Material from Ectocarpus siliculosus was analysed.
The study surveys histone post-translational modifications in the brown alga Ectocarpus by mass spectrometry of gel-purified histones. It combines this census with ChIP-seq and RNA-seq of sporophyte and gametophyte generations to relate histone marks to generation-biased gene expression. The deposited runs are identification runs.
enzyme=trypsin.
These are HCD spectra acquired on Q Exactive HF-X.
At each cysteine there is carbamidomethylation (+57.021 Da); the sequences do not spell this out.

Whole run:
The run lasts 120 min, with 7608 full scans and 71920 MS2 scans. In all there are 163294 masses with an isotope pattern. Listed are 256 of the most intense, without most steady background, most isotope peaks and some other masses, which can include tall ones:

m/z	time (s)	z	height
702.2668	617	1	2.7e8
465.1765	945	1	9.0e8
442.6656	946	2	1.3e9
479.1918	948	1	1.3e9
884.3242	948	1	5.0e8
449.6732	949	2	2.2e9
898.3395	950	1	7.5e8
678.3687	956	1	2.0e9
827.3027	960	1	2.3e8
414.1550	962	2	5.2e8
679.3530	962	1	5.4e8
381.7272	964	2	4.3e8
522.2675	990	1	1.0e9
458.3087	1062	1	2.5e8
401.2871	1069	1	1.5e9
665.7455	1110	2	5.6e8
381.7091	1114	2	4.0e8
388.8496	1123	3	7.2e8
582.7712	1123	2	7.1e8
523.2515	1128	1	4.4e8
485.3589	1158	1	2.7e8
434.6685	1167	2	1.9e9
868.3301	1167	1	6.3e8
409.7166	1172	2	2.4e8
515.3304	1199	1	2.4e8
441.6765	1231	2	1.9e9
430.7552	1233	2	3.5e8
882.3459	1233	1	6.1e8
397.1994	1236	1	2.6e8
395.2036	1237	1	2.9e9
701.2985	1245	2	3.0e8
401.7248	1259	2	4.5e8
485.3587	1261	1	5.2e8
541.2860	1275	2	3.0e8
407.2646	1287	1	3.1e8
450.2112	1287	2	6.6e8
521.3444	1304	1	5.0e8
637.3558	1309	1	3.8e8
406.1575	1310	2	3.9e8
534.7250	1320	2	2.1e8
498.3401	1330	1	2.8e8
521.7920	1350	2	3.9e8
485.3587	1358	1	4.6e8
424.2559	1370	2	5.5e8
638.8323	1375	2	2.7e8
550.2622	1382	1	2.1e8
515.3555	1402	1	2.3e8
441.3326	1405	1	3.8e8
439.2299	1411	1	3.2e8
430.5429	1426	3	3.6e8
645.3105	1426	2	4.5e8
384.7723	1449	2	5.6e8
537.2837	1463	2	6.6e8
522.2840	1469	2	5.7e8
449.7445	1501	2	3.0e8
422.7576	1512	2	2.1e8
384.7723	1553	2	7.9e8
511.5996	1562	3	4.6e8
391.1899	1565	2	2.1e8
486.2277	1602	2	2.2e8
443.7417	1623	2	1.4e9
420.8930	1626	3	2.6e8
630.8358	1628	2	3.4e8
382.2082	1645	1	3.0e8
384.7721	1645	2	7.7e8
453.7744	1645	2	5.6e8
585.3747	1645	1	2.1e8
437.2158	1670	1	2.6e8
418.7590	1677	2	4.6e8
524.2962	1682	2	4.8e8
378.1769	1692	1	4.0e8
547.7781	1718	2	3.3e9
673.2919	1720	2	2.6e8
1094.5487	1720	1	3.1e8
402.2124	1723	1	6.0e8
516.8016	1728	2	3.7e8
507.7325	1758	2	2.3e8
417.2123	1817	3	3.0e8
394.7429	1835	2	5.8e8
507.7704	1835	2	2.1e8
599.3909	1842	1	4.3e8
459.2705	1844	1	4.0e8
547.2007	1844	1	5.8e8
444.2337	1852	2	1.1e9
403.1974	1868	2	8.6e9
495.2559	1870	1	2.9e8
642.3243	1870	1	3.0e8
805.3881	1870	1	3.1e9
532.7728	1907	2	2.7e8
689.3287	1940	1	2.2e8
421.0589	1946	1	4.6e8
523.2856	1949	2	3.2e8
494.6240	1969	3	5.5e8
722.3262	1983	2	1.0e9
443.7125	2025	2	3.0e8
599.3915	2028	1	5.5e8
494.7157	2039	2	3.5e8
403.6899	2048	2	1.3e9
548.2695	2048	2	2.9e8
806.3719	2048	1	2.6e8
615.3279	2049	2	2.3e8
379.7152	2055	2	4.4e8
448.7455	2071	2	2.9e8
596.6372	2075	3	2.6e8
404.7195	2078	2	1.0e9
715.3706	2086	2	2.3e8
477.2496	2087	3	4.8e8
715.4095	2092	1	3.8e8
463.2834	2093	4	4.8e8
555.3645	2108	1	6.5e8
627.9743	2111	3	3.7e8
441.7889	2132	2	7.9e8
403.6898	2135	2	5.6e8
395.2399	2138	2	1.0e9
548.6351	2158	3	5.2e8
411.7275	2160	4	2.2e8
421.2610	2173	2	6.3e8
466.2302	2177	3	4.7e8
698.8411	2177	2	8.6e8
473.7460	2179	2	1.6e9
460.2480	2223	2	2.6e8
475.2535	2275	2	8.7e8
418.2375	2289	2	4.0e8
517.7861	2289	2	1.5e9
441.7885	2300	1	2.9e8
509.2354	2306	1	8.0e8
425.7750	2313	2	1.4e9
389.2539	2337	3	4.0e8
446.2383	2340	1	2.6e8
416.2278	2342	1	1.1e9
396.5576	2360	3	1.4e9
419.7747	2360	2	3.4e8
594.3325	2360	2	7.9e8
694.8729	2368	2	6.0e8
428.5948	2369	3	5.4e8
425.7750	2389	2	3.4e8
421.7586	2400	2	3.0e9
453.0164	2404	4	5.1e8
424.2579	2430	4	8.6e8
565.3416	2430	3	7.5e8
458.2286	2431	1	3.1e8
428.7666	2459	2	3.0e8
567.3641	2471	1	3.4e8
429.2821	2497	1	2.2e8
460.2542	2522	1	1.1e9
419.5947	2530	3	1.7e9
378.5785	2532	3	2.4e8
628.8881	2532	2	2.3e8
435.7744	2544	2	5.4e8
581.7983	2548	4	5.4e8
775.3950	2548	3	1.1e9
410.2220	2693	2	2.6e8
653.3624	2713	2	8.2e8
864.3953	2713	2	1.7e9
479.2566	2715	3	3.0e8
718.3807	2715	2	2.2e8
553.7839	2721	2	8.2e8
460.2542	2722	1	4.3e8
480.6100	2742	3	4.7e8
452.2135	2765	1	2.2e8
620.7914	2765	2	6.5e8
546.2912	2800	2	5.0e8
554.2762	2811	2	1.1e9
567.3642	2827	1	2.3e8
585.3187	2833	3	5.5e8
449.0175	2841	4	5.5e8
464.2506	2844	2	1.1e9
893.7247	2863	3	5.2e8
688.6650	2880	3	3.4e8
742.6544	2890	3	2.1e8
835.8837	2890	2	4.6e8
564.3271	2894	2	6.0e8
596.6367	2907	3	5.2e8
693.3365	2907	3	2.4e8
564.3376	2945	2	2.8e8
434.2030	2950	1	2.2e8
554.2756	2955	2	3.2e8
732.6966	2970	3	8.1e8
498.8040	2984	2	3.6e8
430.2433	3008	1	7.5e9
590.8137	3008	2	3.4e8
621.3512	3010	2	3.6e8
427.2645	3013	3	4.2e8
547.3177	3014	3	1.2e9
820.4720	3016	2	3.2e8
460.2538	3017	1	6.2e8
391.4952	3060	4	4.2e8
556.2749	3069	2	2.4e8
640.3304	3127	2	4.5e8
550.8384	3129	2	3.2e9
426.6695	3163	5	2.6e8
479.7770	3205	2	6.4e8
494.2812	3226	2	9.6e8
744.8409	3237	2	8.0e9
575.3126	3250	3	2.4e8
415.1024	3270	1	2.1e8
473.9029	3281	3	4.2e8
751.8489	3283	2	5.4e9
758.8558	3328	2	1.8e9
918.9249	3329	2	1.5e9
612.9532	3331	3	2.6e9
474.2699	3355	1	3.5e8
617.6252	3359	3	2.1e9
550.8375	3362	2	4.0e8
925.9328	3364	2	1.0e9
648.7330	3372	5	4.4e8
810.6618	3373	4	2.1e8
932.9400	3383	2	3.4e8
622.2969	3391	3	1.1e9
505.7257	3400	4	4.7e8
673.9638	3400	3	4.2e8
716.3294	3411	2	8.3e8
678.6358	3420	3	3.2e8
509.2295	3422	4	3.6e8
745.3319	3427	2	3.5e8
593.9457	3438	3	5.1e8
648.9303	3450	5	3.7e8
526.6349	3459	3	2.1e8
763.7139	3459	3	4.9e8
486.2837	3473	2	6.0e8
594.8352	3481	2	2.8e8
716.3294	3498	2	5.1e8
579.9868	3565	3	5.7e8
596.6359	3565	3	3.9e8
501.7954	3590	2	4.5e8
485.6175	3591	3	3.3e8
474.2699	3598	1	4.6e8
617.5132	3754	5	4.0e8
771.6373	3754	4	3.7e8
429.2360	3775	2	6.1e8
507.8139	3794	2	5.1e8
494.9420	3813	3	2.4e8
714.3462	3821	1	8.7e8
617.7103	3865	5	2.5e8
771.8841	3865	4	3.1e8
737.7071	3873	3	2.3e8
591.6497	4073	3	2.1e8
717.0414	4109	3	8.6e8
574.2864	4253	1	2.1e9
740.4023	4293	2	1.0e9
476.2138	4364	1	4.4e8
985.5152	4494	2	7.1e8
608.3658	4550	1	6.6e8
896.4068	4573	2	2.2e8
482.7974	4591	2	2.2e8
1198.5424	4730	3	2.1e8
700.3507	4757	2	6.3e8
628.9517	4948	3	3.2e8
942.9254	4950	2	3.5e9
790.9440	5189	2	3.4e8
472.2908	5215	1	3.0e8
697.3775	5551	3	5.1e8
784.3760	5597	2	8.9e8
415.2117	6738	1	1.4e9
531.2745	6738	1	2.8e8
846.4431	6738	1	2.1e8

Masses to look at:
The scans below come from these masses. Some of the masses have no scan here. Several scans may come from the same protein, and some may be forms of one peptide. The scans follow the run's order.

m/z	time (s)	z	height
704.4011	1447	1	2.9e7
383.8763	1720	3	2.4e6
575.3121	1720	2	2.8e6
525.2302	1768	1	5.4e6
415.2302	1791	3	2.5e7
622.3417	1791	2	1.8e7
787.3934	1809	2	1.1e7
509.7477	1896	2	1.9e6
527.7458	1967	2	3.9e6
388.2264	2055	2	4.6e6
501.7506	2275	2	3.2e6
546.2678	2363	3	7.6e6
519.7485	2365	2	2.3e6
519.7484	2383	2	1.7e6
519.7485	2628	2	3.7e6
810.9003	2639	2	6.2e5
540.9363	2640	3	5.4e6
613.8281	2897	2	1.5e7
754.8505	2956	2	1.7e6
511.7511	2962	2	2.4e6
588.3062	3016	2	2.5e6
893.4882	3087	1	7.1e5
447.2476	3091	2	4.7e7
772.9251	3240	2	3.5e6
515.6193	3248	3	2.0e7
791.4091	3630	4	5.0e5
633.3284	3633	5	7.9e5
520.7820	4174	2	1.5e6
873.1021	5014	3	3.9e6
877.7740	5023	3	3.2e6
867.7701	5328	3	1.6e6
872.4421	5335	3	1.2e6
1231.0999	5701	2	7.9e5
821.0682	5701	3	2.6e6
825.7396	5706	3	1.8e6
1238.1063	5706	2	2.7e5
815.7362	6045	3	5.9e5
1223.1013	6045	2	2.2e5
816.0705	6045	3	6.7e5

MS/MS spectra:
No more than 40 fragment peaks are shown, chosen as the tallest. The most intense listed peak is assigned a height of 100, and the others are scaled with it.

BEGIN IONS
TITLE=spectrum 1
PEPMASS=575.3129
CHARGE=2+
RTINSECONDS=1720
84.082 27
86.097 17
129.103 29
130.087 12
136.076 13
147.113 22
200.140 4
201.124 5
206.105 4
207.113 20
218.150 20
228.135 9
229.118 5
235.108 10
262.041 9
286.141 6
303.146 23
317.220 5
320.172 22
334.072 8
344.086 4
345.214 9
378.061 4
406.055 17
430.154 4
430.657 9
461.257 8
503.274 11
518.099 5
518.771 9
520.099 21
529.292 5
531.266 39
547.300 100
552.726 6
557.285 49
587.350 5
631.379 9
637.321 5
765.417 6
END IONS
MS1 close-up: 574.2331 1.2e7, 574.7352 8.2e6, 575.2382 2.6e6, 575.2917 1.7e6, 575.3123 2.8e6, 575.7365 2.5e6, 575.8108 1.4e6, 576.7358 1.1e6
Peaks accounted for: [(84.082, "immonium K-17"), (86.097, "immonium L/I"), (129.103, "y1-18"), (130.087, "y1-17"), (136.076, "immonium Y"), (147.113, "y1"), (201.124, "a2"), (229.118, "b2"), (286.141, "b3"), (345.214, "y3"), (461.257, "y8^2+"), (518.771, "y9^2+"), (637.321, "y5"), (765.417, "y6")]
Likeliest peptide: IDGVKYEPTK, secure, 99%

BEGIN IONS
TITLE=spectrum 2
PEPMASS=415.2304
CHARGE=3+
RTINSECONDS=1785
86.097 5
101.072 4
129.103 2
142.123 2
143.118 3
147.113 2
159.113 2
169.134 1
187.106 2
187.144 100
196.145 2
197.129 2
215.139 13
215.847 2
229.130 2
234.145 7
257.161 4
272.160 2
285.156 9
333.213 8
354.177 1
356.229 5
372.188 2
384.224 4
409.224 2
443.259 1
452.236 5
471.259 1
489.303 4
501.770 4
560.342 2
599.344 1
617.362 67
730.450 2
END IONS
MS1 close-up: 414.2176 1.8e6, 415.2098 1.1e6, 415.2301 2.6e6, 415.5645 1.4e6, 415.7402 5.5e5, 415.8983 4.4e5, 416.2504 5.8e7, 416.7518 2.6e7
Peaks accounted for: [(86.097, "immonium L/I"), (101.072, "a1"), (409.224, "precursor-18^3+"), (452.236, "y8^2+"), (501.770, "y9^2+")]
Likeliest peptide: QLVSVEEAGRR, uncertain, 60% / none of these, uncertain, 40%

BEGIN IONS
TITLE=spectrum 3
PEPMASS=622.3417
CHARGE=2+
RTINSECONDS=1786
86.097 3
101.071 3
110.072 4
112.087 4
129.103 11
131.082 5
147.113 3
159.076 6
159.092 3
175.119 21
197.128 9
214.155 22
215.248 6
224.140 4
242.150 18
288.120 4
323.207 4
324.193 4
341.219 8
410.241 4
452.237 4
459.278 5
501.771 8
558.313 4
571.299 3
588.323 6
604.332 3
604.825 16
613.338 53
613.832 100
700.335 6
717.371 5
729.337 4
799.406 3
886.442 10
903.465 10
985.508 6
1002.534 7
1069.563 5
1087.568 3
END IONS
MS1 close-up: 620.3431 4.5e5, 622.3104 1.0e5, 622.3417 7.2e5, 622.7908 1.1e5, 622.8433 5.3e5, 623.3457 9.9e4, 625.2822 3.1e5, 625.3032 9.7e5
Peaks accounted for: [(86.097, "immonium L/I"), (101.071, "a1"), (112.087, "immonium R-17"), (175.119, "y1"), (214.155, "a2"), (224.140, "b2-18"), (242.150, "b2"), (323.207, "b3-18"), (324.193, "b3-17"), (341.219, "b3"), (410.241, "b4-18"), (452.237, "y8^2+"), (459.278, "y4"), (501.771, "y9^2+"), (558.313, "y10^2+"), (571.299, "y5-17"), (588.323, "y5"), (613.338, "precursor-18^2+"), (613.832, "precursor-17^2+"), (700.335, "y6-17"), (717.371, "y6"), (799.406, "y7-17"), (886.442, "y8-17"), (903.465, "y8"), (985.508, "y9-17"), (1002.534, "y9"), (1069.563, "b10")]
Likeliest peptide: QLVSVEEAGRR, secure, 99%

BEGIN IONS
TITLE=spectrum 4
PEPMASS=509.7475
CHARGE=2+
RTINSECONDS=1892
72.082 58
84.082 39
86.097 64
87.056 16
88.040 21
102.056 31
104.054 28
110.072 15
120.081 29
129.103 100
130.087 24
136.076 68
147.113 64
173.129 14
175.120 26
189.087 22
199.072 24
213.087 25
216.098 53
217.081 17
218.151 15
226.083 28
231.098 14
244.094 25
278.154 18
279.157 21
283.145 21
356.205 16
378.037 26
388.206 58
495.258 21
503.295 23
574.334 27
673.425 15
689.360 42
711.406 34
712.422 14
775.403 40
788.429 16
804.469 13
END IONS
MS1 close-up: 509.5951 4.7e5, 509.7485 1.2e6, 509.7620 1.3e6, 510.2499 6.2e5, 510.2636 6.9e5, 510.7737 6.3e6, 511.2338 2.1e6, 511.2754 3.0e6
Peaks accounted for: [(72.082, "immonium V"), (84.082, "immonium K-17"), (86.097, "immonium L/I"), (87.056, "a1"), (88.040, "immonium D"), (102.056, "immonium E"), (104.054, "immonium M"), (129.103, "y1-18"), (130.087, "y1-17"), (147.113, "y1"), (216.098, "a2"), (226.083, "b2-18"), (244.094, "b2"), (356.205, "y7-64^2+"), (388.206, "y7^2+"), (711.406, "y7-64"), (775.403, "y7")]
Likeliest peptide: NEPM(ox)IDGVK, probable, 90%
Likely co-fragmented peptide: ETVDATLNR (2+), giving y1 175.120, b2 231.098, y4 503.295, y5 574.334, y6 689.360, y7 788.429

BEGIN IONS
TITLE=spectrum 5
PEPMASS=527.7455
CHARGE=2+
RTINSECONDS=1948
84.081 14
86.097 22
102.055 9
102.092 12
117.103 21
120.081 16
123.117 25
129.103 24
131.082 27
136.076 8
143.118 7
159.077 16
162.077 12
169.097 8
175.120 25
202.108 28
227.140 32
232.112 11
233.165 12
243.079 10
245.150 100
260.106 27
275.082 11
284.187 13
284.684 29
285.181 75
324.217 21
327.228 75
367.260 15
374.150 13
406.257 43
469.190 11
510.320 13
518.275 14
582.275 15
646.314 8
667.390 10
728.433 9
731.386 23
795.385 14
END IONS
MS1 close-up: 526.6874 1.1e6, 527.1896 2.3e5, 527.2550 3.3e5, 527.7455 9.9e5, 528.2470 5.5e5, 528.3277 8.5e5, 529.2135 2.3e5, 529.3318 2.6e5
Peaks accounted for: [(86.097, "immonium L/I"), (175.120, "y1"), (232.112, "a2"), (260.106, "b2"), (374.150, "b3"), (469.190, "y3"), (518.275, "y4-64"), (582.275, "y4"), (731.386, "y6-64"), (795.385, "y6")]
Likeliest peptide: VCNVLM(ox)M(ox)R, secure, 99%

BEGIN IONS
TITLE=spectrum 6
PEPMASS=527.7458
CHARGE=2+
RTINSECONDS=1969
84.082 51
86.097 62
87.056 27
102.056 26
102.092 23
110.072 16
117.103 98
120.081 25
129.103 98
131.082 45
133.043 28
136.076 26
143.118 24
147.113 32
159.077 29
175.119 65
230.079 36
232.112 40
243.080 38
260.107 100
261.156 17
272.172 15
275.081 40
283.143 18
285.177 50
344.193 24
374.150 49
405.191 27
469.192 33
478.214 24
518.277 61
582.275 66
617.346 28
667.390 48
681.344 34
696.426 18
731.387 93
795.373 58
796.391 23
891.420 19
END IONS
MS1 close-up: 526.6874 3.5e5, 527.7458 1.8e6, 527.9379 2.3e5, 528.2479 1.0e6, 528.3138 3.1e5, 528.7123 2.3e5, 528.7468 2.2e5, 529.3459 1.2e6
The same precursor as scan 5 and at about the same time. Shared peaks include that scan's b2, b3, y1, y3 and y4.
Peaks accounted for: [(86.097, "immonium L/I"), (87.056, "immonium N"), (133.043, "immonium C(cam)"), (175.119, "y1"), (232.112, "a2"), (260.107, "b2"), (374.150, "b3"), (405.191, "y3-64"), (469.192, "y3"), (478.214, "y7^2+"), (518.277, "y4-64"), (582.275, "y4"), (617.346, "y5-64"), (681.344, "y5"), (731.387, "y6-64"), (891.420, "y7-64")]
Likeliest peptide: VCNVLM(ox)M(ox)R, secure, 99%

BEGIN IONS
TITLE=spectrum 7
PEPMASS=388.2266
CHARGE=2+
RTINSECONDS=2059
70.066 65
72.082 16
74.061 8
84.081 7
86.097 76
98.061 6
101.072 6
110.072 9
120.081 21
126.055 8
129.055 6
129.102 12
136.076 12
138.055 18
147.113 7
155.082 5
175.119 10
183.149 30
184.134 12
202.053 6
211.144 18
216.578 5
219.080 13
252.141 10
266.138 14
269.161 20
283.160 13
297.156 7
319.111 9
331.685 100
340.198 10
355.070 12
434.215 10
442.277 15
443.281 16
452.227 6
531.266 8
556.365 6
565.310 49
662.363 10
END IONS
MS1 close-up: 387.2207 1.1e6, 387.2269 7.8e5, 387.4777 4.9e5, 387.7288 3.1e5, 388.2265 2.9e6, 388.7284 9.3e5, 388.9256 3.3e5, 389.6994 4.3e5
Peaks accounted for: [(70.066, "immonium P"), (86.097, "immonium L/I"), (101.072, "immonium Q"), (110.072, "immonium H"), (183.149, "a2"), (211.144, "b2"), (269.161, "y2"), (283.160, "y5^2+"), (297.156, "int. PQA"), (331.685, "y6^2+"), (340.198, "y3"), (434.215, "int. PQAH"), (531.266, "int. PPQAH"), (565.310, "y5"), (662.363, "y6")]
Likeliest peptide: IPPQAHL, probable, 85% / none of these, outside chance, 15%

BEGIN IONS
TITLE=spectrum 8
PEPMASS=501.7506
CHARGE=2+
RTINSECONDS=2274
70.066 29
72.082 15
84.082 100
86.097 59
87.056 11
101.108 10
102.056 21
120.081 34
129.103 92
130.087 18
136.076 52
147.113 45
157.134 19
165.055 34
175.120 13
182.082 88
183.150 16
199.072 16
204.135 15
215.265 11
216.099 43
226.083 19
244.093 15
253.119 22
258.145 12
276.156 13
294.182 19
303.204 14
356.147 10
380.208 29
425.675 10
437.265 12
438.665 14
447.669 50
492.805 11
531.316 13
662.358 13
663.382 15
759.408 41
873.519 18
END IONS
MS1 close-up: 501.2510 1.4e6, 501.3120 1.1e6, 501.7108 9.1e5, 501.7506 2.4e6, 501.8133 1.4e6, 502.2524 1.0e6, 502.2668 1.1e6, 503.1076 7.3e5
Against scan 4, the neutral mass is about 15.99 Da lighter. The peaks in common include scan 4's b2 and y1. Shifted by that mass, divided by the ion's charge: that scan's y7 to 759.408, y7^2+ to 380.208.
Peaks accounted for: [(70.066, "immonium P"), (72.082, "immonium V"), (84.082, "immonium K-17"), (86.097, "immonium L/I"), (87.056, "a1"), (101.108, "immonium K"), (102.056, "immonium E"), (129.103, "y1-18"), (130.087, "y1-17"), (147.113, "y1"), (216.099, "a2"), (226.083, "b2-18"), (244.093, "b2"), (303.204, "y3"), (380.208, "y7^2+"), (531.316, "y5"), (662.358, "y6"), (759.408, "y7")]
Likeliest peptide: NEPMIDGVK, secure, 99%

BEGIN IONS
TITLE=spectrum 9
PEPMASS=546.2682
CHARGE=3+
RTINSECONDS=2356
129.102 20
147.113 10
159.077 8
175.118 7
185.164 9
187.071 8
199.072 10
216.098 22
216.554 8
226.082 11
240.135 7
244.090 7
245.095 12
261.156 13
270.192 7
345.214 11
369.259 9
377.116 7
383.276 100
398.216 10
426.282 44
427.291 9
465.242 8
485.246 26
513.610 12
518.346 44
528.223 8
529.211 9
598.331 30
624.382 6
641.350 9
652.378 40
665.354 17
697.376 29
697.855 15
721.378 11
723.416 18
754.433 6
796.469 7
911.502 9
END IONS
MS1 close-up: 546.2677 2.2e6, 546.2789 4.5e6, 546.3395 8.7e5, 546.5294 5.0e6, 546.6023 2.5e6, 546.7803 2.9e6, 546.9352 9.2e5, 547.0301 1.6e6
Peaks accounted for: [(129.102, "y1-18"), (147.113, "y1"), (216.098, "a2"), (226.082, "b2-18"), (244.090, "b2"), (345.214, "y3"), (465.242, "y12^3+")]
Likeliest peptide: NEPM(ox)IDGVKYEPTK, uncertain, 60% / none of these, uncertain, 40%
Likely co-fragmented peptide: RIVGPEATGETCDVVISHGGK (4+), giving y3 261.156, b2 270.192, b3 369.259, y4 398.216, b4 426.282, y5 485.246, y6 598.331, b6 652.378, b7 723.416, y8 796.469

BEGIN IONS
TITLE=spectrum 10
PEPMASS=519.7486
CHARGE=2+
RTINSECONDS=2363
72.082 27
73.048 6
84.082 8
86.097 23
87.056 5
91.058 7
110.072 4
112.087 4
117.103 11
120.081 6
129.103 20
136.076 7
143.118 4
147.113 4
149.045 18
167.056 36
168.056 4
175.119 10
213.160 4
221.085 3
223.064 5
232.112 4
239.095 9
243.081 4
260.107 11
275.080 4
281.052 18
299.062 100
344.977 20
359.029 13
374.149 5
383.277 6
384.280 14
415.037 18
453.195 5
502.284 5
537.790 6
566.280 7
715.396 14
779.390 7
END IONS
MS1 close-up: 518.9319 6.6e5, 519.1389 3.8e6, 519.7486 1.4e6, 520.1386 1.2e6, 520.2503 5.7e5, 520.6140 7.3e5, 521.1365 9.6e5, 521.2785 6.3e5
Peaks accounted for: [(72.082, "immonium V"), (86.097, "immonium L/I"), (87.056, "immonium N"), (112.087, "immonium R-17"), (175.119, "y1"), (232.112, "a2"), (260.107, "b2"), (374.149, "b3"), (453.195, "y3"), (502.284, "y4-64"), (566.280, "y4"), (715.396, "y6-64"), (779.390, "y6")]
Likeliest peptide: VCNVLM(ox)MR, uncertain, 50% / VCNVLMM(ox)R, uncertain, 50%

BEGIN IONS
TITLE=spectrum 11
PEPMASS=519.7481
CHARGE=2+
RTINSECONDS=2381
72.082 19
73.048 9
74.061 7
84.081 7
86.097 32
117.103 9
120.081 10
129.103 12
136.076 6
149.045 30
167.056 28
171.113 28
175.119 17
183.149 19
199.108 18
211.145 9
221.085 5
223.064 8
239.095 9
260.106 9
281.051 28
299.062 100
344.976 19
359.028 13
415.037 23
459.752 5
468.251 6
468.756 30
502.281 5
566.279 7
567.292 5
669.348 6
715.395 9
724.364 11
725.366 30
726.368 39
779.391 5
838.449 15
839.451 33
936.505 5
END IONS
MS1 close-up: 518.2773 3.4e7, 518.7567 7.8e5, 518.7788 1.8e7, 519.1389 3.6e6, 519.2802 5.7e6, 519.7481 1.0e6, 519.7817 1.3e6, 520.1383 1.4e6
Peaks accounted for: [(72.082, "immonium V"), (86.097, "immonium L/I"), (175.119, "y1"), (260.106, "b2"), (502.281, "y4-64"), (566.279, "y4"), (715.395, "y6-64"), (779.391, "y6")]
Likeliest peptide: VCNVLM(ox)MR, uncertain, 50% / VCNVLMM(ox)R, uncertain, 40%

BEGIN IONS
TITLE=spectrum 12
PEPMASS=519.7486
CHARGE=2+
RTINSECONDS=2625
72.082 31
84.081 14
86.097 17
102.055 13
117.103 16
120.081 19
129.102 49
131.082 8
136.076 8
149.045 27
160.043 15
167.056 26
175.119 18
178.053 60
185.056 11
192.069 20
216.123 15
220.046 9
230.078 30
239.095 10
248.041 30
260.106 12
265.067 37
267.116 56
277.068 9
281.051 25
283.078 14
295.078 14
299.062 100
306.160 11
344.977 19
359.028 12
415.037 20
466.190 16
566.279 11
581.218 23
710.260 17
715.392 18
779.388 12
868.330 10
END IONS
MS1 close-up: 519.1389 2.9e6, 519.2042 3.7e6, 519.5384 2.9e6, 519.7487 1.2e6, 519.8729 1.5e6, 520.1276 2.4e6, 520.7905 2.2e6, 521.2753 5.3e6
Compared with scan 5, the neutral mass is about 15.99 Da lighter. The peaks in common include that scan's b2 and y1. Shifted by that mass: that scan's y4 to 566.279, y6 to 779.388.
Peaks accounted for: [(72.082, "immonium V"), (86.097, "immonium L/I"), (175.119, "y1"), (260.106, "b2"), (306.160, "y2"), (566.279, "y4"), (715.392, "y6-64"), (779.388, "y6")]
Likeliest peptide: VCNVLM(ox)MR, probable, 85% / none of these, outside chance, 15%

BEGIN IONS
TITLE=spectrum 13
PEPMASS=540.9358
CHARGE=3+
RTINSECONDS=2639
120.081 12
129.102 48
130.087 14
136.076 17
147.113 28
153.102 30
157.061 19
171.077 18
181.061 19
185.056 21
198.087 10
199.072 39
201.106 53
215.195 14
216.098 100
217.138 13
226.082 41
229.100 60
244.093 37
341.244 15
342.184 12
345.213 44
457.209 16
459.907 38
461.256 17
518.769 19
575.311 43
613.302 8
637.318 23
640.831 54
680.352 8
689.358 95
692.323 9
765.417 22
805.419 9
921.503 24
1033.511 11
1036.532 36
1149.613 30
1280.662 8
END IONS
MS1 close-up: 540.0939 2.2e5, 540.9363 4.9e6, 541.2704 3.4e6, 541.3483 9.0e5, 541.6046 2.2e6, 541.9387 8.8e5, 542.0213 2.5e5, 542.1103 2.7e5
Against scan 1, this peptide measures about 471.17 Da heavier. Recurring here: that scan's y1, y3, y5, y6, y8^2+ and y9^2+.
Peaks accounted for: [(129.102, "y1-18"), (130.087, "y1-17"), (136.076, "immonium Y"), (147.113, "y1"), (201.106, "int. PM-28"), (216.098, "a2"), (226.082, "b2-18"), (229.100, "int. PM"), (244.093, "b2"), (342.184, "int. PMI"), (345.213, "y3"), (457.209, "int. PMID"), (459.907, "y12^3+"), (461.256, "y8^2+"), (518.769, "y9^2+"), (575.311, "y10^2+"), (613.302, "int. PMIDGV"), (637.318, "y5"), (640.831, "y11^2+"), (680.352, "y12-18^2+"), (689.358, "y12^2+"), (765.417, "y6"), (921.503, "y8"), (1036.532, "y9"), (1149.613, "y10"), (1280.662, "y11")]
Likeliest peptide: NEPMIDGVKYEPTK, secure, 99%

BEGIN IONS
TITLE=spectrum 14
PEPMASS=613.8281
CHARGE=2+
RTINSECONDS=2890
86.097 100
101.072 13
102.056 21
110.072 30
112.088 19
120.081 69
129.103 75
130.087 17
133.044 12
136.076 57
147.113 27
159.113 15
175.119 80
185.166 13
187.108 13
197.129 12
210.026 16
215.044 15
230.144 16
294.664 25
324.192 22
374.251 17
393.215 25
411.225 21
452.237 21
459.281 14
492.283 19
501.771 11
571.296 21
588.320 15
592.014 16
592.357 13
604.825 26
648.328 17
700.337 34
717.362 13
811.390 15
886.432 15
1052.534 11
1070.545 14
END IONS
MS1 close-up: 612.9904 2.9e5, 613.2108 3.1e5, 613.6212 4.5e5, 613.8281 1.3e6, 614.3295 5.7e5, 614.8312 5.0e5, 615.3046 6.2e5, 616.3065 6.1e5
Relative to scan 3, the neutral mass is about 17.03 Da lighter. Recurring here: that scan's y1, y4, y5, y6, y8^2+ and y9^2+. Shifted by that mass: scan 3's b3 to 324.192, b10 to 1052.534.
Peaks accounted for: [(86.097, "immonium L/I"), (101.072, "immonium Q"), (102.056, "immonium E"), (112.088, "immonium R-17"), (159.113, "int. VS-28"), (175.119, "y1"), (187.108, "int. VS"), (197.129, "a2"), (294.664, "y5^2+"), (324.192, "b3"), (393.215, "b4-18"), (411.225, "b4"), (452.237, "y8^2+"), (459.281, "y4"), (492.283, "b5-18"), (501.771, "y9^2+"), (571.296, "y5-17"), (588.320, "y5"), (604.825, "precursor-18^2+"), (700.337, "y6-17"), (717.362, "y6"), (886.432, "y8-17"), (1052.534, "b10")]
Likeliest peptide: (pyro)-QLVSVEEAGRR, secure, 99%

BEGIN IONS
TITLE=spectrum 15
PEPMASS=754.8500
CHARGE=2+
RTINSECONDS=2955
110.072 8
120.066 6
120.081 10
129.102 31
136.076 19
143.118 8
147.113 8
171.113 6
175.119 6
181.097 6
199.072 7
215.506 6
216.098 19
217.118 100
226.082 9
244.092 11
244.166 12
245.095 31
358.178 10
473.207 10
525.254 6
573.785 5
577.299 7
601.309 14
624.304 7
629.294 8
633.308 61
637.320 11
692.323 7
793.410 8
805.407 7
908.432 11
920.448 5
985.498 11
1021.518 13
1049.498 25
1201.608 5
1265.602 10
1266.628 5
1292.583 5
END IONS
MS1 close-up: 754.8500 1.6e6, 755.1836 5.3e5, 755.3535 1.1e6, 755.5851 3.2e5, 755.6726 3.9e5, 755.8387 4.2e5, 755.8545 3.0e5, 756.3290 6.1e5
Against scan 4, this peptide measures about 490.21 Da heavier. Recurring here: that scan's b2. Moved by the same mass, divided by the ion's charge: scan 4's y1 to 637.320 (y5 here), y7 to 1265.602 (y11 here), y7^2+ to 633.308 (y11^2+ here).
Peaks accounted for: [(120.066, "y1"), (136.076, "immonium Y"), (216.098, "a2"), (217.118, "y2"), (226.082, "b2-18"), (244.092, "b2"), (245.095, "int. PM(ox)"), (358.178, "int. PM(ox)I"), (473.207, "int. PM(ox)ID"), (601.309, "y11-64^2+"), (624.304, "y11-18^2+"), (629.294, "int. PM(ox)IDGV"), (633.308, "y11^2+"), (637.320, "y5"), (793.410, "y7"), (908.432, "y8"), (1021.518, "y9"), (1201.608, "y11-64"), (1265.602, "y11"), (1292.583, "b11")]
Likeliest peptide: NEPM(ox)IDGVKYEPT, secure, 99%

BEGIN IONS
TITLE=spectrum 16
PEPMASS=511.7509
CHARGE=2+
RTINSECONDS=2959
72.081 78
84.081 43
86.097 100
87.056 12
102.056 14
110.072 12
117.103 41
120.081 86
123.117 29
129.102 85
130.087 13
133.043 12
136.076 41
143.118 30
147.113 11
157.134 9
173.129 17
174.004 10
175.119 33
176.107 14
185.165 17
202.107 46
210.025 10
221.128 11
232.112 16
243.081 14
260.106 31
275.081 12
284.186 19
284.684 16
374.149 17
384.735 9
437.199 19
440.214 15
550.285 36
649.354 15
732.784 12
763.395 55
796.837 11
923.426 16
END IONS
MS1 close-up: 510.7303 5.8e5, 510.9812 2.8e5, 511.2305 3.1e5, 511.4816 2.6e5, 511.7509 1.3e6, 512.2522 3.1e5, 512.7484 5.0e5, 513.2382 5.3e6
Relative to scan 12, this peptide measures about 16.00 Da lighter. Recurring here: that scan's b2 and y1. Moved by the same mass: that scan's y4 to 550.285, y6 to 763.395.
Peaks accounted for: [(72.081, "immonium V"), (86.097, "immonium L/I"), (87.056, "immonium N"), (133.043, "immonium C(cam)"), (175.119, "y1"), (232.112, "a2"), (260.106, "b2"), (374.149, "b3"), (437.199, "y3"), (550.285, "y4"), (649.354, "y5"), (763.395, "y6"), (923.426, "y7")]
Likeliest peptide: VCNVLMMR, secure, 99%

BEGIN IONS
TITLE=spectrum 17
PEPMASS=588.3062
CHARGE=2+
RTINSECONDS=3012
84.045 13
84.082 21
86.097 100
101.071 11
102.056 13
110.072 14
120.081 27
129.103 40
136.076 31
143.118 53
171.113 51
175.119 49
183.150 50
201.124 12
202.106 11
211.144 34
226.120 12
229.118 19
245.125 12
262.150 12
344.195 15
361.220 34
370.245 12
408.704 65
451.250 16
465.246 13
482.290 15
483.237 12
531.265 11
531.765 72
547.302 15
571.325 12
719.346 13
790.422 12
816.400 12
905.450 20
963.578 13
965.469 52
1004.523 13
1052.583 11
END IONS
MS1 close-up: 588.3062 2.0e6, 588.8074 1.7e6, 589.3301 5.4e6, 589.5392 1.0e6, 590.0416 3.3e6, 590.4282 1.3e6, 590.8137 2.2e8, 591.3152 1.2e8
Peaks accounted for: [(84.045, "immonium Q-17"), (86.097, "immonium L/I"), (101.071, "immonium Q"), (110.072, "immonium H"), (183.150, "a2"), (211.144, "b2"), (229.118, "y2-18"), (465.246, "b9^2+"), (483.237, "y9^2+"), (531.265, "int. PPQAH"), (531.765, "y10^2+"), (547.302, "int. PQAHL"), (965.469, "y9")]
Likeliest peptide: IPPQAHLGDLD, uncertain, 45% / none of these, uncertain, 55%

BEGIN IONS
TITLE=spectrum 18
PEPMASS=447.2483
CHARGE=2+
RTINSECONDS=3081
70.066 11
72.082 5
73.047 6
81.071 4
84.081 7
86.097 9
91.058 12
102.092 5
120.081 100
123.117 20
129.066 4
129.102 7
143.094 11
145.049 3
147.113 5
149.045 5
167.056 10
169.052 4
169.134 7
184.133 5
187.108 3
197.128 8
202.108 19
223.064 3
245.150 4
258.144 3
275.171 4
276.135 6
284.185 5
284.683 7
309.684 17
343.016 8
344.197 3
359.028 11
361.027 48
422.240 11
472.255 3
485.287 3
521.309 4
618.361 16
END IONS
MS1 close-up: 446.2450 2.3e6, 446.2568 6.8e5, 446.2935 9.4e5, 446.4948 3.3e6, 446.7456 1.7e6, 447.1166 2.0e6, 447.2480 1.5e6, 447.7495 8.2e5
Peaks accounted for: [(70.066, "immonium P"), (72.082, "immonium V"), (84.081, "immonium K-17"), (120.081, "immonium F"), (129.066, "b2"), (129.102, "y1-18"), (147.113, "y1"), (169.134, "int. PV-28"), (197.128, "int. PV"), (258.144, "y2-17"), (275.171, "y2"), (276.135, "b3"), (309.684, "y5^2+"), (344.197, "int. FPV"), (422.240, "y3"), (472.255, "b5"), (521.309, "y4"), (618.361, "y5")]
Likeliest peptide: AGFPVFQK, secure, 99%

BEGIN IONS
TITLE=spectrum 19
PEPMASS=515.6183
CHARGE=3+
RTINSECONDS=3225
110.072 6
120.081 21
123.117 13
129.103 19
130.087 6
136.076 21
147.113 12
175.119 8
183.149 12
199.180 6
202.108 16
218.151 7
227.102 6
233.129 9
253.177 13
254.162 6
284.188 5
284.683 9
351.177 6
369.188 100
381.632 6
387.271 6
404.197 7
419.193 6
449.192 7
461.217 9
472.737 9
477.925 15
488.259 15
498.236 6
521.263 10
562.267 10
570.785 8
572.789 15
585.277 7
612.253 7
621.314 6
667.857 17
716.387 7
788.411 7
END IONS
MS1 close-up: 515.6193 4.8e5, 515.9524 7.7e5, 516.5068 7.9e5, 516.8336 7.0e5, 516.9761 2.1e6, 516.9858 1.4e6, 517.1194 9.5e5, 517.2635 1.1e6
Peaks accounted for: [(110.072, "immonium H"), (129.103, "y1-18"), (130.087, "y1-17"), (147.113, "y1"), (183.149, "a2"), (218.151, "y2"), (477.925, "y14^3+"), (570.785, "b11-17^2+"), (667.857, "y13^2+"), (716.387, "y14^2+"), (788.411, "y8")]
Likeliest peptide: IPPQAHLGDLDGLAK, probable, 90%

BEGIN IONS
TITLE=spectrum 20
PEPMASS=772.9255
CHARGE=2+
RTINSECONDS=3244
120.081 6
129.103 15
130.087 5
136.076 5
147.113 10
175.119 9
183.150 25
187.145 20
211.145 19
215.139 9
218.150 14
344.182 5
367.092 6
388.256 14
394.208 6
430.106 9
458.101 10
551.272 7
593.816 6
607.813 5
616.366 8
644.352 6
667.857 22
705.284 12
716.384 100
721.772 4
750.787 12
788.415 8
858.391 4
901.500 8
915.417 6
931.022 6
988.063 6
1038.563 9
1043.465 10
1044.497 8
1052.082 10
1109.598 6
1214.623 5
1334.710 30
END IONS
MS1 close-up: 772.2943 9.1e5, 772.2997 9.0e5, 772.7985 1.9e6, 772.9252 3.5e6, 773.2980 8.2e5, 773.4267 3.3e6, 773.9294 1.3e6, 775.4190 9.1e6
Same neutral mass as scan 19, in a different charge state and at about the same time. The peaks in common include scan 19's y1, y2, y8, y13^2+ and y14^2+.
Peaks accounted for: [(129.103, "y1-18"), (130.087, "y1-17"), (147.113, "y1"), (183.150, "a2"), (211.145, "b2"), (218.150, "y2"), (388.256, "y4"), (394.208, "int. PPQA"), (607.813, "b12^2+"), (616.366, "y6"), (644.352, "b6"), (667.857, "y13^2+"), (716.384, "y14^2+"), (788.415, "y8"), (901.500, "y9"), (1038.563, "y10"), (1109.598, "y11"), (1214.623, "b12"), (1334.710, "y13")]
Likeliest peptide: IPPQAHLGDLDGLAK, secure, 99%

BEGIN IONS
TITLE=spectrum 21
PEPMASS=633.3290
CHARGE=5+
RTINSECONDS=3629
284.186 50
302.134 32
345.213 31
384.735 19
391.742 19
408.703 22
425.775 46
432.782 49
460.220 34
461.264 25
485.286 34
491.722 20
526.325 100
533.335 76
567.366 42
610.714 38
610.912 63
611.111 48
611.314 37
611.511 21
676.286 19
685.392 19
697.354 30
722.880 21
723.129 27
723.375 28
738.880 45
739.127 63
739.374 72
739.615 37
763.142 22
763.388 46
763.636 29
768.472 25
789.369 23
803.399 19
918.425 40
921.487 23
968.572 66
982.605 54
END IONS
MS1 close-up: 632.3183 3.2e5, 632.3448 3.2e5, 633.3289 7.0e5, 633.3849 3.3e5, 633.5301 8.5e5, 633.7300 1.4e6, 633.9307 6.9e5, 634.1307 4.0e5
Against scan 13, this peptide measures about 1541.82 Da heavier. Shared peaks include scan 13's y3, y8 and y8^2+.
Peaks accounted for: [(345.213, "y3"), (461.264, "y8^2+"), (610.714, "y28^5+"), (610.912, "y28^5+ isotope"), (611.111, "y28^5+ 2nd isotope"), (611.314, "y28^5+ 3rd isotope"), (697.354, "y12^2+"), (921.487, "y8")]
Likeliest peptide: IPPQAHLGDLDGLAKNEPM(ox)IDGVKYEPTK, uncertain, 60% / none of these, uncertain, 40%

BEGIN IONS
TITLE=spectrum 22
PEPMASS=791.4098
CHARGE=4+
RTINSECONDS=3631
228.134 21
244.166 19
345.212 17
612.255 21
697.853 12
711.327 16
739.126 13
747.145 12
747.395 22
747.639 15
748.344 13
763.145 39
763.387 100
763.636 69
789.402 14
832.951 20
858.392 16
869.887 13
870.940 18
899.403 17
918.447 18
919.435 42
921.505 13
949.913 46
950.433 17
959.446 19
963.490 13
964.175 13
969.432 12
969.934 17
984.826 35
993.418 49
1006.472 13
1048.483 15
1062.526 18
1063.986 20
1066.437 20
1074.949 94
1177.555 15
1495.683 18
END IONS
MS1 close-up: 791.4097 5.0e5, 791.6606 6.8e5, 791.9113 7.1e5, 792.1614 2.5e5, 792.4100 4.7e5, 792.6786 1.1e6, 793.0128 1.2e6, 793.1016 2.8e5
Peaks accounted for: [(345.212, "y3"), (747.395, "y6-18"), (918.447, "y16^2+"), (921.505, "y8"), (984.826, "y27^3+")]
Likeliest peptide: IPPQAHLGDLDGLAKNEPM(ox)IDGVKYEPTK, uncertain, 60% / none of these, uncertain, 40%

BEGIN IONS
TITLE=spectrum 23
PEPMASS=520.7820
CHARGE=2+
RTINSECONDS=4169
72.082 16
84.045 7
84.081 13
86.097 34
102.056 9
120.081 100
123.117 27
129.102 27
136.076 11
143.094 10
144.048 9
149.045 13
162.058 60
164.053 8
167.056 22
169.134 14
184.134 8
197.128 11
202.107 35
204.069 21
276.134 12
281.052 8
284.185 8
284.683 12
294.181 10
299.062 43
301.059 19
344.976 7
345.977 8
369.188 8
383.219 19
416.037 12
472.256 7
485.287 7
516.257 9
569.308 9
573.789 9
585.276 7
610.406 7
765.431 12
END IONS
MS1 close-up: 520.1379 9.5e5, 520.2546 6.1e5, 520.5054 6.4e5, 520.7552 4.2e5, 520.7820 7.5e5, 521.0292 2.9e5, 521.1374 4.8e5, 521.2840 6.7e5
Peaks accounted for: none
Likeliest peptide: unassigned

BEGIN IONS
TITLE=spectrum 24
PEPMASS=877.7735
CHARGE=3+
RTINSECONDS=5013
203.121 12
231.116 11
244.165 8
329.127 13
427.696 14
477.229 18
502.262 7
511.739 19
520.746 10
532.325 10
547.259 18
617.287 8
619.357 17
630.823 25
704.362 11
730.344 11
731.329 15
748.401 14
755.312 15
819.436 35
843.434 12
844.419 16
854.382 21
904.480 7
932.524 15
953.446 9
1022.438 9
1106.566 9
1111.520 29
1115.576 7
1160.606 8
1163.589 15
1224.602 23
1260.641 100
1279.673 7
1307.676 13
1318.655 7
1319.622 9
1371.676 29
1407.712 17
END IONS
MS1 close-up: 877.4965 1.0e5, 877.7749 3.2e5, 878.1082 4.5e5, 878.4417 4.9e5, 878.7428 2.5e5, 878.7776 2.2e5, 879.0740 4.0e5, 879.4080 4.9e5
Peaks accounted for: [(427.696, "b8^2+"), (477.229, "b9^2+"), (511.739, "b10-18^2+"), (520.746, "b10^2+"), (532.325, "y4"), (547.259, "b11-18^2+"), (619.357, "y5"), (630.823, "y11^2+"), (704.362, "y12^2+"), (755.312, "b7"), (854.382, "b8"), (953.446, "b9"), (1106.566, "y9"), (1111.520, "b11"), (1160.606, "b12-64"), (1163.589, "y10"), (1224.602, "b12"), (1260.641, "y11"), (1307.676, "b13-64"), (1371.676, "b13"), (1407.712, "y12")]
Likeliest peptide: RYSSGGM(ox)VVSALFPGCIAE(me)SPLFR, probable, 85% / RYSSGGM(ox)VVSALFPGCIAESPLFR(me), outside chance, 5%

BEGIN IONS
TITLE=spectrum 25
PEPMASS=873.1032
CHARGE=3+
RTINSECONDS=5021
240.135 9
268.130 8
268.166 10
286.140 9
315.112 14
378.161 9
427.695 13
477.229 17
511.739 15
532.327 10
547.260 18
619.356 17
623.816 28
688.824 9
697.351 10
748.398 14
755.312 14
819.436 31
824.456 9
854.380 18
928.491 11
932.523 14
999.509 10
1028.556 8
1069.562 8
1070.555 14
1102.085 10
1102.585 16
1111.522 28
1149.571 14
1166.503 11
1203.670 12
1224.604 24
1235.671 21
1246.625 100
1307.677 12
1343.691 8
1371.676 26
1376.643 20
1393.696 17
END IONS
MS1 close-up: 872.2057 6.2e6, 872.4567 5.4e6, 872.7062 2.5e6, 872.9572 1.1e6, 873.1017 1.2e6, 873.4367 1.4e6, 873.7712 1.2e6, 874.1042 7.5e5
Against scan 24, the neutral mass is about 14.01 Da lighter. Recurring here: scan 24's b8, b8^2+, b9^2+, b11, b12, b13, y4 and y5. Shifted by that mass, divided by the ion's charge: that scan's y10 to 1149.571, y11 to 1246.625, y11^2+ to 623.816, y12 to 1393.696, y12^2+ to 697.351.
Peaks accounted for: [(315.112, "int. PGC"), (378.161, "b7^2+"), (427.695, "b8^2+"), (477.229, "b9^2+"), (511.739, "b10-18^2+"), (532.327, "y4"), (547.260, "b11-18^2+"), (619.356, "y5"), (623.816, "y11^2+"), (697.351, "y12^2+"), (748.398, "y6"), (755.312, "b7"), (819.436, "y7"), (854.380, "b8"), (932.523, "y8"), (1111.522, "b11"), (1149.571, "y10"), (1224.604, "b12"), (1246.625, "y11"), (1307.677, "b13-64"), (1371.676, "b13"), (1393.696, "y12")]
Likeliest peptide: RYSSGGM(ox)VVSALFPGCIAESPLFR, secure, 99%

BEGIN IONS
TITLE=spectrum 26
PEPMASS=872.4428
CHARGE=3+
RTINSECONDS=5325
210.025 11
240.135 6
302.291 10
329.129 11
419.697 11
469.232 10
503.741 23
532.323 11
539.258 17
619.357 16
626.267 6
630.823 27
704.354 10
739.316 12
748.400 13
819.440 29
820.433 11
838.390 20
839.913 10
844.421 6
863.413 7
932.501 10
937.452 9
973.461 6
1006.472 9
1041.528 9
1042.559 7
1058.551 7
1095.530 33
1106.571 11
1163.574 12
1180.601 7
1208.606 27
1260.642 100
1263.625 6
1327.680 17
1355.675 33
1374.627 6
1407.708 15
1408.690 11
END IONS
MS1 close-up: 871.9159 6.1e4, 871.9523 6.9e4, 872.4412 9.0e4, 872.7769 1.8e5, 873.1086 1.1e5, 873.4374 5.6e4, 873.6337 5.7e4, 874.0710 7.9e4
Relative to scan 24, the neutral mass is about 15.99 Da lighter. Recurring here: scan 24's y4, y5, y9, y10, y11, y11^2+, y12 and y12^2+. Shifted by that mass, divided by the ion's charge: that scan's b7 to 739.316, b8 to 838.390, b8^2+ to 419.697, b9 to 937.452, b9^2+ to 469.232.
Peaks accounted for: [(419.697, "b8^2+"), (469.232, "b9^2+"), (503.741, "b10-18^2+"), (532.323, "y4"), (539.258, "b11-18^2+"), (619.357, "y5"), (630.823, "y11^2+"), (704.354, "y12^2+"), (739.316, "b7"), (838.390, "b8"), (937.452, "b9"), (1006.472, "b10-18"), (1095.530, "b11"), (1106.571, "y9"), (1163.574, "y10"), (1208.606, "b12"), (1260.642, "y11"), (1327.680, "a13"), (1355.675, "b13"), (1407.708, "y12")]
Likeliest peptide: RYSSGGMVVSALFPGCIAE(me)SPLFR, probable, 85% / RYSSGGMVVSALFPGCIAESPLFR(me), outside chance, 5%

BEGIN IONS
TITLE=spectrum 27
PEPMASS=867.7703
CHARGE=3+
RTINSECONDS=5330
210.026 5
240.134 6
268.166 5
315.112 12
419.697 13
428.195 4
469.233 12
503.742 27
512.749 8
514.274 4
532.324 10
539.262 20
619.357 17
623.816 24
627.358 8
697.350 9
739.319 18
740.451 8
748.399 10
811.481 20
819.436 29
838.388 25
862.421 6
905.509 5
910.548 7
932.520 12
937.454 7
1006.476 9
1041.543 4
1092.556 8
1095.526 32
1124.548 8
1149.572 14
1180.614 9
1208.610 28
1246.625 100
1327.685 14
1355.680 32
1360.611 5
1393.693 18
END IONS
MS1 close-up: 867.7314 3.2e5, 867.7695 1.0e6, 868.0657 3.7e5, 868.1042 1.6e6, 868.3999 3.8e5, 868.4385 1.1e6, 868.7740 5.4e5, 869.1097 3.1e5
Against scan 26, this peptide measures about 14.02 Da lighter. The peaks in common include scan 26's b8^2+, b9, b9^2+, b11, b12, b13, y4 and y5. Moved by the same mass, divided by the ion's charge: that scan's y9 to 1092.556, y10 to 1149.572, y11 to 1246.625, y11^2+ to 623.816, y12 to 1393.693.
Peaks accounted for: [(315.112, "int. PGC"), (419.697, "b8^2+"), (428.195, "int. PGCI"), (469.233, "b9^2+"), (503.742, "b10-18^2+"), (512.749, "b10^2+"), (532.324, "y4"), (539.262, "b11-18^2+"), (619.357, "y5"), (623.816, "y11^2+"), (697.350, "y12^2+"), (739.319, "b7"), (748.399, "y6"), (819.436, "y7"), (838.388, "b8"), (932.520, "y8"), (937.454, "b9"), (1006.476, "b10-18"), (1092.556, "y9"), (1095.526, "b11"), (1149.572, "y10"), (1180.614, "a12"), (1208.610, "b12"), (1246.625, "y11"), (1327.685, "a13"), (1355.680, "b13"), (1393.693, "y12")]
Likeliest peptide: RYSSGGMVVSALFPGCIAESPLFR, secure, 99%

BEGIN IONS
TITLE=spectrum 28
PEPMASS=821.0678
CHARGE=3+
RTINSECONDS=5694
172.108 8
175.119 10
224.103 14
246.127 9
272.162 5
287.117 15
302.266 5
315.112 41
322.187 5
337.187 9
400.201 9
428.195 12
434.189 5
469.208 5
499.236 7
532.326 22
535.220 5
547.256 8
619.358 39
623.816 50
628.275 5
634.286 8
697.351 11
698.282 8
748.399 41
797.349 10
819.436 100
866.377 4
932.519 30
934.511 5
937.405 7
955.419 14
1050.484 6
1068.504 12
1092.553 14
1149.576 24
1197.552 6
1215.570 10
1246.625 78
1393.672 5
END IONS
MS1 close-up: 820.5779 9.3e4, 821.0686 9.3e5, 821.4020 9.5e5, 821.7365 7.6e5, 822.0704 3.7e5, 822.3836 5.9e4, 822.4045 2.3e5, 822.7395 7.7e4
Compared with scan 25, this peptide measures about 156.11 Da lighter. Recurring here: that scan's y5, y6, y7, y8, y10, y11, y11^2+ and y12^2+. Shifted by that mass: that scan's b8 to 698.282 (b7 here), b11 to 955.419 (b10 here), b12 to 1068.504 (b11 here), b13 to 1215.570 (b12 here).
Peaks accounted for: [(175.119, "y1"), (272.162, "int. SAL"), (315.112, "int. PGC"), (322.187, "y2"), (428.195, "int. PGCI"), (499.236, "int. PGCIA"), (532.326, "y4"), (619.358, "y5"), (623.816, "y11^2+"), (628.275, "int. PGCIAE"), (634.286, "b7-64"), (697.351, "y12^2+"), (698.282, "b7"), (748.399, "y6"), (797.349, "b8"), (819.436, "y7"), (866.377, "b9-18"), (932.519, "y8"), (937.405, "b10-18"), (955.419, "b10"), (1050.484, "b11-18"), (1068.504, "b11"), (1092.553, "y9"), (1149.576, "y10"), (1197.552, "b12-18"), (1215.570, "b12"), (1246.625, "y11")]
Likeliest peptide: YSSGGM(ox)VVSALFPGCIAESPLFR, secure, 99%

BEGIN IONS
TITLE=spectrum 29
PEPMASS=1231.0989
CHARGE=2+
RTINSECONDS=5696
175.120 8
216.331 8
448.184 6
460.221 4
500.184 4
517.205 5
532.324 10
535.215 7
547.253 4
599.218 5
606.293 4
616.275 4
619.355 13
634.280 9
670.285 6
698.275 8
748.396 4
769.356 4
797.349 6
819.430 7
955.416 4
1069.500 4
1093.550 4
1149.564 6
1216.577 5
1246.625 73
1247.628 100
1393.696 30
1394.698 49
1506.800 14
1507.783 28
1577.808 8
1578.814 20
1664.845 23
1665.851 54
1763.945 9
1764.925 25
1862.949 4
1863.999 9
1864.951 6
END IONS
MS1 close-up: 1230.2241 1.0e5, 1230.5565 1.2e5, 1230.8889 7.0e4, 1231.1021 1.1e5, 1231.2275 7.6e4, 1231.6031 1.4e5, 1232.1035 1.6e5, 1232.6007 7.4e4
Same neutral mass as scan 28, at another charge and at about the same time. The peaks in common include that scan's b10, y1, y4, y5, y6, y7, y10 and y11.
Peaks accounted for: [(175.120, "y1"), (532.324, "y4"), (535.215, "b6-64"), (599.218, "b6"), (619.355, "y5"), (634.280, "b7-64"), (670.285, "a7"), (698.275, "b7"), (748.396, "y6"), (769.356, "a8"), (797.349, "b8"), (819.430, "y7"), (955.416, "b10"), (1149.564, "y10"), (1246.625, "y11"), (1247.628, "y11 isotope"), (1393.696, "y12"), (1394.698, "y12 isotope"), (1506.800, "y13"), (1577.808, "y14"), (1664.845, "y15"), (1763.945, "y16"), (1862.949, "y17")]
Likeliest peptide: YSSGGM(ox)VVSALFPGCIAESPLFR, secure, 99%

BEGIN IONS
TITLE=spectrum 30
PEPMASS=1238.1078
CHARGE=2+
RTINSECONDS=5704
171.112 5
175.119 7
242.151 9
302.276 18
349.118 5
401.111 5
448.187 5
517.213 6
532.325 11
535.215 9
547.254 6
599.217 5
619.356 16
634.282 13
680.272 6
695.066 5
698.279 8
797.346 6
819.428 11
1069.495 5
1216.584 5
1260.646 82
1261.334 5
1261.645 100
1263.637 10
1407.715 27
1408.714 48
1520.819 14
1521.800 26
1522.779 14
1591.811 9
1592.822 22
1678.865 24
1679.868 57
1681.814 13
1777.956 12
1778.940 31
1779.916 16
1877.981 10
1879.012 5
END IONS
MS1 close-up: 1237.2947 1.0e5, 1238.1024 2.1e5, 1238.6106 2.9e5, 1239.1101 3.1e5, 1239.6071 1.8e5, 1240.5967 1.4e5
Relative to scan 29, the neutral mass is about 14.02 Da heavier. Recurring here: scan 29's b6, b7, b8, y1, y4 and y5. Moved by the same mass: that scan's y11 to 1260.646, y12 to 1407.715, y13 to 1520.819, y14 to 1591.811, y15 to 1678.865.
Peaks accounted for: [(175.119, "y1"), (349.118, "int. SGGM(ox)"), (532.325, "y4"), (535.215, "b6-64"), (599.217, "b6"), (619.356, "y5"), (634.282, "b7-64"), (680.272, "b7-18"), (698.279, "b7"), (797.346, "b8"), (1260.646, "y11"), (1261.645, "y11 isotope"), (1407.715, "y12"), (1520.819, "y13"), (1591.811, "y14"), (1678.865, "y15"), (1777.956, "y16")]
Likeliest peptide: YSSGGM(ox)VVSALFPGCIAE(me)SPLFR, probable, 90%

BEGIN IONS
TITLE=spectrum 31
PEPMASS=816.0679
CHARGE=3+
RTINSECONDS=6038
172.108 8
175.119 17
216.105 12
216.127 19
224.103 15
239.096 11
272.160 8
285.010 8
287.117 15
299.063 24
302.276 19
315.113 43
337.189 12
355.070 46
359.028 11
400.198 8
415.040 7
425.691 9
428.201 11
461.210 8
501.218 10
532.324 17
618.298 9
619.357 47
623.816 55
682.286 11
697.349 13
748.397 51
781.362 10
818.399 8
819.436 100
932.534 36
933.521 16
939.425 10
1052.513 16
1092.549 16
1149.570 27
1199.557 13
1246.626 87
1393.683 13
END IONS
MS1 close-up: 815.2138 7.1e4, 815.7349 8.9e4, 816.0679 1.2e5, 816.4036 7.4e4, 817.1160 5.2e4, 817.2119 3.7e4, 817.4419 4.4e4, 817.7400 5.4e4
Peaks accounted for: [(175.119, "y1"), (272.160, "int. SAL"), (315.113, "int. PGC"), (532.324, "y4"), (619.357, "y5"), (623.816, "y11^2+"), (682.286, "b7"), (697.349, "y12^2+"), (748.397, "y6"), (781.362, "b8"), (819.436, "y7"), (939.425, "b10"), (1052.513, "b11"), (1092.549, "y9"), (1149.570, "y10"), (1246.626, "y11"), (1393.683, "y12")]
Likeliest peptide: YSSGGMVVSALFPGCIAESPLFR via the M+1 peak, secure, 99%

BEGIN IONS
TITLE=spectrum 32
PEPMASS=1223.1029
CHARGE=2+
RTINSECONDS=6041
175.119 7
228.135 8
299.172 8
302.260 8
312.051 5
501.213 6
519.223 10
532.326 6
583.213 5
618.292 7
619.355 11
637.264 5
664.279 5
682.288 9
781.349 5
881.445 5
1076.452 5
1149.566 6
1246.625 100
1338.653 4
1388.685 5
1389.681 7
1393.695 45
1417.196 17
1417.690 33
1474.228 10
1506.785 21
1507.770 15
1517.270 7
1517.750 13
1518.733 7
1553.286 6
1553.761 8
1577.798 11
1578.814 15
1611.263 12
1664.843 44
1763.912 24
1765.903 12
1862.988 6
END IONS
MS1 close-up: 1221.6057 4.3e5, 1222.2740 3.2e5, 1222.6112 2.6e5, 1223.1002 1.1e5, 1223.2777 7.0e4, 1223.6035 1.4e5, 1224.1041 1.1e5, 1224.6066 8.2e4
Against scan 28, the neutral mass is about 15.99 Da lighter. Recurring here: scan 28's y1, y4, y5, y10 and y11. Shifted by that mass: scan 28's b7 to 682.288, b8 to 781.349.
Peaks accounted for: [(175.119, "y1"), (532.326, "y4"), (583.213, "b6"), (619.355, "y5"), (664.279, "b7-18"), (682.288, "b7"), (781.349, "b8"), (1149.566, "y10"), (1246.625, "y11"), (1393.695, "y12"), (1506.785, "y13"), (1577.798, "y14"), (1578.814, "y14 isotope"), (1664.843, "y15"), (1763.912, "y16"), (1862.988, "y17")]
Likeliest peptide: YSSGGMVVSALFPGCIAESPLFR, secure, 99%

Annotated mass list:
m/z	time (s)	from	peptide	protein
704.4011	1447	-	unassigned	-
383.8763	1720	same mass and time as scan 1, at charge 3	IDGVKYEPTK	POR
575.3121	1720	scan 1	IDGVKYEPTK	POR
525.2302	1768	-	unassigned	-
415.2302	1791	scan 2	QLVSVEEAGRR (uncertain)	POR, if the peptide is right
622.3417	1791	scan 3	QLVSVEEAGRR	POR
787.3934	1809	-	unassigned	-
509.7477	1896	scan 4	NEPM(ox)IDGVK	POR
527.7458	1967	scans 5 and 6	VCNVLM(ox)M(ox)R	POR
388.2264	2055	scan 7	IPPQAHL	POR
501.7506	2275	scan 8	NEPMIDGVK	POR
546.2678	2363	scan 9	NEPM(ox)IDGVKYEPTK (uncertain)	POR, if the peptide is right
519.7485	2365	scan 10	VCNVLM(ox)MR (site uncertain)	POR
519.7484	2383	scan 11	VCNVLM(ox)MR (site uncertain)	POR
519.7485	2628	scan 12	VCNVLM(ox)MR	POR
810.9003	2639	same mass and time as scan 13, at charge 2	NEPMIDGVKYEPTK	POR
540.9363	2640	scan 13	NEPMIDGVKYEPTK	POR
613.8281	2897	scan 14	(pyro)-QLVSVEEAGRR	POR
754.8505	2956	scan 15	NEPM(ox)IDGVKYEPT	POR
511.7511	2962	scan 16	VCNVLMMR	POR
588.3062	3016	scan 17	IPPQAHLGDLD (only a guess)	POR, if the peptide is right
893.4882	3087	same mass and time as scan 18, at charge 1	AGFPVFQK	POR
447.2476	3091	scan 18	AGFPVFQK	POR
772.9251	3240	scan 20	IPPQAHLGDLDGLAK	POR
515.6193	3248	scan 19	IPPQAHLGDLDGLAK	POR
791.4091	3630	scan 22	IPPQAHLGDLDGLAKNEPM(ox)IDGVKYEPTK (uncertain)	POR, if the peptide is right
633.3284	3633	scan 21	IPPQAHLGDLDGLAKNEPM(ox)IDGVKYEPTK (uncertain)	POR, if the peptide is right
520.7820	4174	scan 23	unassigned	-
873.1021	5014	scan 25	RYSSGGM(ox)VVSALFPGCIAESPLFR	POR
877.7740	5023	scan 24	RYSSGGM(ox)VVSALFPGCIAE(me)SPLFR (site uncertain)	POR
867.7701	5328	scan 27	RYSSGGMVVSALFPGCIAESPLFR	POR
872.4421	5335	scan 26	RYSSGGMVVSALFPGCIAE(me)SPLFR (site uncertain)	POR
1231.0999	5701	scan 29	YSSGGM(ox)VVSALFPGCIAESPLFR	POR
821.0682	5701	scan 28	YSSGGM(ox)VVSALFPGCIAESPLFR	POR
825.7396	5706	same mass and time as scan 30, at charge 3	YSSGGM(ox)VVSALFPGCIAE(me)SPLFR	POR
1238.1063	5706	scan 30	YSSGGM(ox)VVSALFPGCIAE(me)SPLFR	POR
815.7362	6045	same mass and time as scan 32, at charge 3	YSSGGMVVSALFPGCIAESPLFR	POR
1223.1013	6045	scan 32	YSSGGMVVSALFPGCIAESPLFR	POR
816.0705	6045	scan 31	YSSGGMVVSALFPGCIAESPLFR via the M+1 peak	POR

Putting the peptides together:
- Scans 1, 3, 4, 5, 6, 7, 8, 10, 11, 12, 13, 14, 15, 16, 18, 19, 20, 24, 25, 26, 27, 28, 29, 30, 31 and 32: 11 peptides of protochlorophyllide reductase (POR, D8LBZ8). These scans cover residues 236-264, 271-278, 283-306, 314-321 and 326-336 of its 392 residues. Scans 2, 9, 17, 21 and 22 may belong here too.